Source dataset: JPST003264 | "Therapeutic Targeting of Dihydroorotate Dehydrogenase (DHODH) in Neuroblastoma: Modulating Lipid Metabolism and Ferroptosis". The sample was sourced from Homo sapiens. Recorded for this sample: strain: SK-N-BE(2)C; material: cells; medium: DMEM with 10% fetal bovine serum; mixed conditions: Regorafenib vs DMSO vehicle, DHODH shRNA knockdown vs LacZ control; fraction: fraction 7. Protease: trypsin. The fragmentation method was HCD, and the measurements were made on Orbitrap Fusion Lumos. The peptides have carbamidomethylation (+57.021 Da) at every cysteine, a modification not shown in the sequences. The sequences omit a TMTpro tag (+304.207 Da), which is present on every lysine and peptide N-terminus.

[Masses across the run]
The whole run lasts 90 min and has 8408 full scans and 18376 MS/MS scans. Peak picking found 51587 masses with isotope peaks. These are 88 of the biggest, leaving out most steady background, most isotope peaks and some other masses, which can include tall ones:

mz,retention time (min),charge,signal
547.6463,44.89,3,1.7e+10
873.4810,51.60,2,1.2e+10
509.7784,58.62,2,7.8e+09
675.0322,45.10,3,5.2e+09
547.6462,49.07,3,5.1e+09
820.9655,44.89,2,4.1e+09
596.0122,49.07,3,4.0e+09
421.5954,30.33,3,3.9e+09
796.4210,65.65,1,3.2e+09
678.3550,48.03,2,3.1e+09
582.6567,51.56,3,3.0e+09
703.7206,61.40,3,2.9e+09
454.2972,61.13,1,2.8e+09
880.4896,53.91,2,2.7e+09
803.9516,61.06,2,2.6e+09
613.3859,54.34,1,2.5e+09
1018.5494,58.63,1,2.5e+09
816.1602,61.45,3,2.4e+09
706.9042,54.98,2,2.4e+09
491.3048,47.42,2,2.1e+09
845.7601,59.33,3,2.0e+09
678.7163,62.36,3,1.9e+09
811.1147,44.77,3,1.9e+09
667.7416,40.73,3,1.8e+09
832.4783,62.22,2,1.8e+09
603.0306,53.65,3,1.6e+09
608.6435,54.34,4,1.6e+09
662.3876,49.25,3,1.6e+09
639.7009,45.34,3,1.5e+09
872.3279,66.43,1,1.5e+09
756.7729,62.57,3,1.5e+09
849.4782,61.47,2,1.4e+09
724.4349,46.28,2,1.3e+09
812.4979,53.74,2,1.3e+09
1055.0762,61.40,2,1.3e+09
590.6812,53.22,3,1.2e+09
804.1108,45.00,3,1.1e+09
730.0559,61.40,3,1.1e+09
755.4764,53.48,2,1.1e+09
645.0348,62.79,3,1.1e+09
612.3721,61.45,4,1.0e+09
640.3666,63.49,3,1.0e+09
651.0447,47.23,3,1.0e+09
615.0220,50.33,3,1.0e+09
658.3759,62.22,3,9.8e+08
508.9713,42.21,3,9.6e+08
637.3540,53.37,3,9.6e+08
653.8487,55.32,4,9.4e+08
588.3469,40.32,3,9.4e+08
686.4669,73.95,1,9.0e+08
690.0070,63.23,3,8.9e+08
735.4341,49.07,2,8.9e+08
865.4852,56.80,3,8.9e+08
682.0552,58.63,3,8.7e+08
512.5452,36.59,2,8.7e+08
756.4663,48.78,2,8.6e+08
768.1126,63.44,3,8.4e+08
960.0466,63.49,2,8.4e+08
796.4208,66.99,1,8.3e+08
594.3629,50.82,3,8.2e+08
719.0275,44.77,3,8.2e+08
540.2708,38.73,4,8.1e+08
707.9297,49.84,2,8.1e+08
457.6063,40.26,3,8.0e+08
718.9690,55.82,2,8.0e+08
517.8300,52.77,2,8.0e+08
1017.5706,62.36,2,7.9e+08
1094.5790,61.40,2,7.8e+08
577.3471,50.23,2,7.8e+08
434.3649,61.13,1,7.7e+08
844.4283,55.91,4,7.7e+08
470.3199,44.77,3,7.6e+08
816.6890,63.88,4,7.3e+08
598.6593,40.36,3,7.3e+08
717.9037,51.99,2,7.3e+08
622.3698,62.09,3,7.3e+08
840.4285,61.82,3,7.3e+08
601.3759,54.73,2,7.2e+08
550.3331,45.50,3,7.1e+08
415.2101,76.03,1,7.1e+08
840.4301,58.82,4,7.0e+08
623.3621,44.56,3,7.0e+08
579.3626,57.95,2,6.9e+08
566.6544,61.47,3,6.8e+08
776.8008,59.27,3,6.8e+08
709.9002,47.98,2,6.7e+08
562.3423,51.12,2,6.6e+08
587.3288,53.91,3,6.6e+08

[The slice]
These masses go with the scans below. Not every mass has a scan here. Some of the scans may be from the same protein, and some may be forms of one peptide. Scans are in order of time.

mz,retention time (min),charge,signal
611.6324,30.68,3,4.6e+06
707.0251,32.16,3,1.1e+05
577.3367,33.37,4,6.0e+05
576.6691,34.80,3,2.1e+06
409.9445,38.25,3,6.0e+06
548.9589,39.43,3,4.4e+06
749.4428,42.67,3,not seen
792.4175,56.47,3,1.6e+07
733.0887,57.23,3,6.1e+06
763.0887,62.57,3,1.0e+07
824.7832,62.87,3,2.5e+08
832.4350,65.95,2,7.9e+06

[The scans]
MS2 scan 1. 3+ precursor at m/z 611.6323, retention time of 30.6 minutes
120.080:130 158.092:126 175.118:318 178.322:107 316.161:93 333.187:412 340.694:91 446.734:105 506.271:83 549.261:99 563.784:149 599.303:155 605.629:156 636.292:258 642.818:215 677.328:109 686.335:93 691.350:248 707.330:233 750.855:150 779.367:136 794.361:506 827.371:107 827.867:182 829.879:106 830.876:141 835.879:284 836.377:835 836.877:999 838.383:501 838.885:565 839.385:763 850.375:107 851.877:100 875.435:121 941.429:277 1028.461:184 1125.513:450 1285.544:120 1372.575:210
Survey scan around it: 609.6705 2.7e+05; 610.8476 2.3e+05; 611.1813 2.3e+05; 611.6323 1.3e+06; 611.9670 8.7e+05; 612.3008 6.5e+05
Proposed peptides:
1. RSCPSFSASSEGTR	high, 99%
Source protein: Deoxycytidine kinase (DCK, P27707)
Peak annotations:
120.080 130 Imm-F
158.092 126 y1-NH3
175.118 318 y1
178.322 107 none
316.161 93 y3-NH3
333.187 412 y3
340.694 91 none
446.734 105 b5^2
506.271 83 none
549.261 99 y5
563.784 149 b7^2
599.303 155 b8^2
605.629 156 prec-H2O^3
636.292 258 y6
642.818 215 b9^2
677.328 109 b10-H2O^2
686.335 93 b10^2
691.350 248 b3-NH3
707.330 233 y7
750.855 150 b11^2
779.367 136 b12^2
794.361 506 y8
827.371 107 none
827.867 182 none
829.879 106 none
830.876 141 none
835.879 284 none
836.377 835 none
836.877 999 none
838.383 501 none
838.885 565 none
839.385 763 none
850.375 107 none
851.877 100 none
875.435 121 b5-NH3
941.429 277 y9
1028.461 184 y10
1125.513 450 y11
1285.544 120 y12
1372.575 210 y13

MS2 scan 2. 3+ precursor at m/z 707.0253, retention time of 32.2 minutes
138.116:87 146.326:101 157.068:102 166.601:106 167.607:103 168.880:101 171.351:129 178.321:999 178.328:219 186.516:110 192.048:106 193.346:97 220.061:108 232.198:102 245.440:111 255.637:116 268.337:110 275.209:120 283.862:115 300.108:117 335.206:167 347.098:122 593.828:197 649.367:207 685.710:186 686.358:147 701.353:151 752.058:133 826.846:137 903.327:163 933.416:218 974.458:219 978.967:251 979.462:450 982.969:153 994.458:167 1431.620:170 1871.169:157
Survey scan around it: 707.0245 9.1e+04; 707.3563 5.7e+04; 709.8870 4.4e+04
Proposed peptides: no confident match

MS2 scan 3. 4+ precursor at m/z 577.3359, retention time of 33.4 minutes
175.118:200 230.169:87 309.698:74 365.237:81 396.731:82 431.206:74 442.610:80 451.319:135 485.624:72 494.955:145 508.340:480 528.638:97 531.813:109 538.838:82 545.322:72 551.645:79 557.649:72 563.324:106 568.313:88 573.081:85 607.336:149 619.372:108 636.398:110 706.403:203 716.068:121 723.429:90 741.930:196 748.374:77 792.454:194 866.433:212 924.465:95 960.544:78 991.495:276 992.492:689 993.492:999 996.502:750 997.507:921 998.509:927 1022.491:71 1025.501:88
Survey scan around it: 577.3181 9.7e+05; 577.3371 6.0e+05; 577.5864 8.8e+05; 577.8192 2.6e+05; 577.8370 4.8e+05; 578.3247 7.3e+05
Proposed peptides:
1. RKAEPYETSQGK	high, 99%
Source protein: Serine/threonine-protein kinase tousled-like 2 (TLK2, Q86UE8)
Peak annotations:
175.118 200 none
230.169 87 none
309.698 74 none
365.237 81 b4^3
396.731 82 none
431.206 74 none
442.610 80 none
451.319 135 y1
485.624 72 none
494.955 145 b7^3
508.340 480 y2
528.638 97 b8^3
531.813 109 none
538.838 82 b4-NH3^2
545.322 72 none
551.645 79 none
557.649 72 b9^3
563.324 106 none
568.313 88 none
573.081 85 prec-NH3^4
607.336 149 none
619.372 108 y3-NH3
636.398 110 y3
706.403 203 y4-NH3
716.068 121 none
723.429 90 y4
741.930 196 b7^2
748.374 77 none
792.454 194 b8^2
866.433 212 none
924.465 95 none
960.544 78 none
991.495 276 none
992.492 689 none
993.492 999 none
996.502 750 none
997.507 921 none
998.509 927 none
1022.491 71 none
1025.501 88 none

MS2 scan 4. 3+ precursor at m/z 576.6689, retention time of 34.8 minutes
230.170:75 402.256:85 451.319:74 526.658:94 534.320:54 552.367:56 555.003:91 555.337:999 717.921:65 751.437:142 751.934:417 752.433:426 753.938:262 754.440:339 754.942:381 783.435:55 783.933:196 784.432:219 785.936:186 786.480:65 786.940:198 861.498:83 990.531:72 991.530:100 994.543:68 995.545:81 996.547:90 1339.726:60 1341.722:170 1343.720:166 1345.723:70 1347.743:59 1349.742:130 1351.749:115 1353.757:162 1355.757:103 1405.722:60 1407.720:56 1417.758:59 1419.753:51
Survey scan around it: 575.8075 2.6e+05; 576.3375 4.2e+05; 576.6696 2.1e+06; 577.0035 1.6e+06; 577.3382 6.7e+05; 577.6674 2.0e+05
Proposed peptides:
1. TAGLRPM[+15.9949]ETK	fairly high, 90%
Source protein: Glycylpeptide N-tetradecanoyltransferase 1 (NMT1, P30419)
Peak annotations:
230.170 75 none
402.256 85 b5^2
451.319 74 y1
526.658 94 none
534.320 54 b3
552.367 56 y2
555.003 91 none
555.337 999 prec-CH4SO^3
717.921 65 none
751.437 142 none
751.934 417 none
752.433 426 none
753.938 262 none
754.440 339 none
754.942 381 none
783.435 55 none
783.933 196 none
784.432 219 none
785.936 186 none
786.480 65 b5-NH3
786.940 198 none
861.498 83 y5-CH4SO
990.531 72 none
991.530 100 none
994.543 68 none
995.545 81 none
996.547 90 none
1339.726 60 none
1341.722 170 none
1343.720 166 none
1345.723 70 none
1347.743 59 none
1349.742 130 none
1351.749 115 none
1353.757 162 none
1355.757 103 none
1405.722 60 none
1407.720 56 none
1417.758 59 none
1419.753 51 none

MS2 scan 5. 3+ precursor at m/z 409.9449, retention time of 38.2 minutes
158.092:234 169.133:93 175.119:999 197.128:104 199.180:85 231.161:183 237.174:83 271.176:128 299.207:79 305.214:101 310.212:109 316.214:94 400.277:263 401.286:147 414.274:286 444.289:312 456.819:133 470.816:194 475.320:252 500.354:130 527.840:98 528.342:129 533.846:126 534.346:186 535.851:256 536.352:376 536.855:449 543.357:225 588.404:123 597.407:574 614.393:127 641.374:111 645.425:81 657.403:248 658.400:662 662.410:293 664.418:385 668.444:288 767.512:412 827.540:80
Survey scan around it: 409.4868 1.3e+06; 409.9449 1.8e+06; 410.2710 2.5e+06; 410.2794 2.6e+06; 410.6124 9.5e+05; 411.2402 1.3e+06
Proposed peptides:
1. RVAPVLIR	high, 99%
Source protein: Glycylpeptide N-tetradecanoyltransferase 1 (NMT1, P30419) (or a close relative)
Peak annotations:
158.092 234 y1-NH3
169.133 93 int PV-CO
175.119 999 y1
197.128 104 int PV
199.180 85 none
231.161 183 b1^2
237.174 83 none
271.176 128 y2-NH3
299.207 79 y5^2
305.214 101 intact tag
310.212 109 int PVL
316.214 94 b3^2
400.277 263 none
401.286 147 y3
414.274 286 b5^2
444.289 312 none
456.819 133 none
470.816 194 b6^2
475.320 252 none
500.354 130 y4
527.840 98 none
528.342 129 none
533.846 126 none
534.346 186 none
535.851 256 none
536.352 376 none
536.855 449 none
543.357 225 b2-NH3
588.404 123 none
597.407 574 y5
614.393 127 b3-NH3
641.374 111 none
645.425 81 none
657.403 248 none
658.400 662 none
662.410 293 none
664.418 385 none
668.444 288 y6
767.512 412 y7
827.540 80 b5

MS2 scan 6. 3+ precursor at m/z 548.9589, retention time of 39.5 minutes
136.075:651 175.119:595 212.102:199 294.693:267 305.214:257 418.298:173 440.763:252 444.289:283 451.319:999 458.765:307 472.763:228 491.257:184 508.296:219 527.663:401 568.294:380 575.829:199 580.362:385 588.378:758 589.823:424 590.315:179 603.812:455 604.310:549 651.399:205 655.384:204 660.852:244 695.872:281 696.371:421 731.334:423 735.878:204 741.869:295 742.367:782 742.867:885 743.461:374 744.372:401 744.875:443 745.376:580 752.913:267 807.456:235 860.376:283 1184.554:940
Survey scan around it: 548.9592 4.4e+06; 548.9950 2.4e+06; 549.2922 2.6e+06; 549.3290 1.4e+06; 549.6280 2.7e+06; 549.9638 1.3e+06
Proposed peptides:
1. RPNLETYYER	high, 99%
Source protein: Ganglioside-induced differentiation-associated protein 1 (GDAP1, Q8TB36)
Peak annotations:
136.075 651 Imm-Y
175.119 595 y1
212.102 199 none
294.693 267 none
305.214 257 intact tag
418.298 173 none
440.763 252 none
444.289 283 none
451.319 999 none
458.765 307 none
472.763 228 none
491.257 184 none
508.296 219 b6^2
527.663 401 none
568.294 380 none
575.829 199 none
580.362 385 none
588.378 758 none
589.823 424 b7^2
590.315 179 none
603.812 455 none
604.310 549 none
651.399 205 none
655.384 204 b3-NH3
660.852 244 none
695.872 281 none
696.371 421 none
731.334 423 y5
735.878 204 b9^2
741.869 295 none
742.367 782 none
742.867 885 none
743.461 374 none
744.372 401 none
744.875 443 none
745.376 580 none
752.913 267 none
807.456 235 none
860.376 283 y6
1184.554 940 y9

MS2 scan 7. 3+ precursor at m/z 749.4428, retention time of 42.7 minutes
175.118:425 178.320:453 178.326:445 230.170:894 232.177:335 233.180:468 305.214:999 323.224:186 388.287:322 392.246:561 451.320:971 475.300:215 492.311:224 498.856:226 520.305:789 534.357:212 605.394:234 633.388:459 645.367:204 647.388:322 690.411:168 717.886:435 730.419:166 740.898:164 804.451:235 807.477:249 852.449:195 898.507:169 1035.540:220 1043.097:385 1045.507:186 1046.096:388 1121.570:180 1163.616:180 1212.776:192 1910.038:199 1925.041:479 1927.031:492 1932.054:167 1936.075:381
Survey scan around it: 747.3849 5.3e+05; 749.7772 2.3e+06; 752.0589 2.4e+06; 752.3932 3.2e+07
Proposed peptides:
1. SQIGNTESELKK	high, 99%
Source protein: Ganglioside-induced differentiation-associated protein 1 (GDAP1, Q8TB36)
Peak annotations:
175.118 425 none
178.320 453 none
178.326 445 none
230.170 894 none
232.177 335 none
233.180 468 none
305.214 999 intact tag
323.224 186 none
388.287 322 none
392.246 561 b1
451.320 971 y1
475.300 215 none
492.311 224 a2
498.856 226 y3^2
520.305 789 b2
534.357 212 none
605.394 234 a3
633.388 459 b3
645.367 204 none
647.388 322 none
690.411 168 b4
717.886 435 none
730.419 166 none
740.898 164 none
804.451 235 b5
807.477 249 y9^2
852.449 195 none
898.507 169 b11^2
1035.540 220 none
1043.097 385 none
1045.507 186 none
1046.096 388 none
1121.570 180 b8
1163.616 180 none
1212.776 192 y5
1910.038 199 none
1925.041 479 none
1927.031 492 none
1932.054 167 none
1936.075 381 none

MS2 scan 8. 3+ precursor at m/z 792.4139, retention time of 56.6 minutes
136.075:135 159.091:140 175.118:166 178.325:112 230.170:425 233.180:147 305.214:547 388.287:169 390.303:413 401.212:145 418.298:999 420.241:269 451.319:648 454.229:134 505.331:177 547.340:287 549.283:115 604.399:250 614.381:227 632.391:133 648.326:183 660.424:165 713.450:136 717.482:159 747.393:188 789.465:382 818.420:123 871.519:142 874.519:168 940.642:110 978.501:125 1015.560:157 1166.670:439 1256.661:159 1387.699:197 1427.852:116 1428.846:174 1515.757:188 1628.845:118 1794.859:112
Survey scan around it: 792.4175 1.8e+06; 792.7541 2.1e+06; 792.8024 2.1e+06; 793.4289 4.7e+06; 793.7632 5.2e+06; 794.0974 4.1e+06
Proposed peptides:
1. N[+0.9840]GGNVLQMMYEKPER	high, 99%
Source protein: Deoxycytidine kinase (DCK, P27707)
Peak annotations:
136.075 135 Imm-Y
159.091 140 none
175.118 166 y1
178.325 112 none
230.170 425 none
233.180 147 none
305.214 547 intact tag
388.287 169 none
390.303 413 none
401.212 145 y3
418.298 999 none
420.241 269 b1
451.319 648 none
454.229 134 none
505.331 177 none
547.340 287 none
549.283 115 none
604.399 250 none
614.381 227 none
632.391 133 none
648.326 183 b4
660.424 165 none
713.450 136 none
717.482 159 none
747.393 188 b5
789.465 382 none
818.420 123 none
871.519 142 none
874.519 168 none
940.642 110 none
978.501 125 y14^2
1015.560 157 none
1166.670 439 none
1256.661 159 y7
1387.699 197 y8
1427.852 116 none
1428.846 174 none
1515.757 188 y9
1628.845 118 y10
1794.859 112 none

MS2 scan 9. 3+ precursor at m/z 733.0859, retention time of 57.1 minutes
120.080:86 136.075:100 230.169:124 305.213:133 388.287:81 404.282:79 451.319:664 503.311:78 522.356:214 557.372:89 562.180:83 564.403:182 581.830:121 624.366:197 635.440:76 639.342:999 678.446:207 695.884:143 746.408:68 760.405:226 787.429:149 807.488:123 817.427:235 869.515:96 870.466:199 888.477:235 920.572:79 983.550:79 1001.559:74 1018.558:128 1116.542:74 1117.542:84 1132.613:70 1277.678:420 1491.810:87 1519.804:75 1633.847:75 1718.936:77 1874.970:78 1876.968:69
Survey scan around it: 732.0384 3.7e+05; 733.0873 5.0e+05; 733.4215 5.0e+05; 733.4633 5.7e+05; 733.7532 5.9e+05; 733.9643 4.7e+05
Proposed peptides:
1. RIPSGAFEDLENLK	fairly high, 90%
Source protein: Peroxidasin homolog (PXDN, Q92626)
Peak annotations:
120.080 86 Imm-F
136.075 100 none
230.169 124 none
305.213 133 intact tag
388.287 81 none
404.282 79 none
451.319 664 y1
503.311 78 none
522.356 214 none
557.372 89 b2-NH3
562.180 83 none
564.403 182 y2
581.830 121 b8^2
624.366 197 none
635.440 76 none
639.342 999 b9^2
678.446 207 y3
695.884 143 b10^2
746.408 68 none
760.405 226 b11^2
787.429 149 none
807.488 123 y4
817.427 235 b12^2
869.515 96 b6-NH3
870.466 199 none
888.477 235 none
920.572 79 y5
983.550 79 none
1001.559 74 none
1018.558 128 none
1116.542 74 none
1117.542 84 none
1132.613 70 none
1277.678 420 b9
1491.810 87 a11
1519.804 75 b11
1633.847 75 b12
1718.936 77 y13-H2O
1874.970 78 none
1876.968 69 none

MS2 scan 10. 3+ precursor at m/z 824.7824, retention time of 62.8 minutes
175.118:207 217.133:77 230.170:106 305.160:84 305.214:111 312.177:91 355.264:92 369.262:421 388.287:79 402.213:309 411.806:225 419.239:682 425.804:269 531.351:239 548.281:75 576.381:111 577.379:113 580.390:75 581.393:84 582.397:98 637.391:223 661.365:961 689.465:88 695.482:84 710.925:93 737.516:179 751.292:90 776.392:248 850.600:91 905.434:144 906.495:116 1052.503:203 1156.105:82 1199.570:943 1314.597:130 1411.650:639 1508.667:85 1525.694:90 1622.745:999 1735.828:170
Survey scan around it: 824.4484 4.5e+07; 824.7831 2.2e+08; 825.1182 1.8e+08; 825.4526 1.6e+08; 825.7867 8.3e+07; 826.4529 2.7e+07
Proposed peptides:
1. KIPNPDFFEDLEPFR	high, 99%
Source protein: Calnexin (CANX, P27824)
Peak annotations:
175.118 207 y1
217.133 77 none
230.170 106 none
305.160 84 y2-NH3
305.214 111 intact tag
312.177 91 none
355.264 92 none
369.262 421 b1^2
388.287 79 none
402.213 309 y3-NH3
411.806 225 none
419.239 682 y3
425.804 269 b2^2
531.351 239 b4^2
548.281 75 y4
576.381 111 none
577.379 113 none
580.390 75 none
581.393 84 none
582.397 98 none
637.391 223 b6^2
661.365 961 y5
689.465 88 none
695.482 84 none
710.925 93 b7^2
737.516 179 b1
751.292 90 int PDFFED
776.392 248 y6
850.600 91 b2
905.434 144 y7
906.495 116 b10^2
1052.503 203 y8
1156.105 82 none
1199.570 943 y9
1314.597 130 y10
1411.650 639 y11
1508.667 85 y12-NH3
1525.694 90 y12
1622.745 999 y13
1735.828 170 y14

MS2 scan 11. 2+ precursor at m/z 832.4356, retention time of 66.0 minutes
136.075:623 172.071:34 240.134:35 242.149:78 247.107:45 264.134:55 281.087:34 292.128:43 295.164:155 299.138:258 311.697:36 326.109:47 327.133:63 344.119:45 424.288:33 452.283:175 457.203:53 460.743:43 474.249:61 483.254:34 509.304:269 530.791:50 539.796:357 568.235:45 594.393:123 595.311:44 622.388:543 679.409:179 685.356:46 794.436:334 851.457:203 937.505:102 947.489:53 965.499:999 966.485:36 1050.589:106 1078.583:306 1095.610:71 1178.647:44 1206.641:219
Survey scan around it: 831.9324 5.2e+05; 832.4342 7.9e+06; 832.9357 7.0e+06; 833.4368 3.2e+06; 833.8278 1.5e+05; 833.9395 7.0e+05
Proposed peptides:
1. FGIGDGNLQYYL	high, 99%
Source protein: Glycylpeptide N-tetradecanoyltransferase 1 (NMT1, P30419) (or a close relative)
Peak annotations:
136.075 623 Imm-Y
172.071 34 int GN
240.134 35 none
242.149 78 int LQ
247.107 45 none
264.134 55 int QY-CO
281.087 34 none
292.128 43 int QY
295.164 155 y2
299.138 258 int YY-CO
311.697 36 none
326.109 47 none
327.133 63 int YY
344.119 45 int GDGN
424.288 33 a1
452.283 175 b1
457.203 53 none
460.743 43 none
474.249 61 none
483.254 34 none
509.304 269 b2
530.791 50 none
539.796 357 none
568.235 45 none
594.393 123 a3
595.311 44 none
622.388 543 b3
679.409 179 b4
685.356 46 none
794.436 334 b5
851.457 203 b6
937.505 102 a7
947.489 53 b7-H2O
965.499 999 b7
966.485 36 none
1050.589 106 a8
1078.583 306 b8
1095.610 71 none
1178.647 44 a9
1206.641 219 b9

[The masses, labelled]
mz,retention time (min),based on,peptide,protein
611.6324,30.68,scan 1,RSCPSFSASSEGTR,DCK
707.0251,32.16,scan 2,unassigned,-
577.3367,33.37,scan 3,RKAEPYETSQGK,TLK2
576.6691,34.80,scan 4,TAGLRPM[+15.9949]ETK,NMT1
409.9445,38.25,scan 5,RVAPVLIR,NMT1 (or a close relative)
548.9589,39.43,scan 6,RPNLETYYER,GDAP1
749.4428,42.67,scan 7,SQIGNTESELKK,GDAP1
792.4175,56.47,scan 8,N[+0.9840]GGNVLQMMYEKPER,DCK
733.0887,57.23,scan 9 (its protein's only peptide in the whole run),RIPSGAFEDLENLK,PXDN (rests on one peptide)
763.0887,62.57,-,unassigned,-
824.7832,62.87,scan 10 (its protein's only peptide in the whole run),KIPNPDFFEDLEPFR,CANX (rests on one peptide)
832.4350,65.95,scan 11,FGIGDGNLQYYL,NMT1 (or a close relative)

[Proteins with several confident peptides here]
- Scans 1 and 8: 2 peptides of Deoxycytidine kinase (DCK, P27707). These scans cover residues 7-20 and 77-91 of its 260 residues.
- Scans 4, 5 and 11: 3 peptides of Glycylpeptide N-tetradecanoyltransferase 1 (NMT1, P30419). These scans cover residues 258-265, 335-344 and 467-478 of its 496 residues. 2 of the peptides could also come from a close relative.
- Scans 6 and 7: 2 peptides of Ganglioside-induced differentiation-associated protein 1 (GDAP1, Q8TB36). These scans cover residues 162-173 and 273-282 of its 358 residues.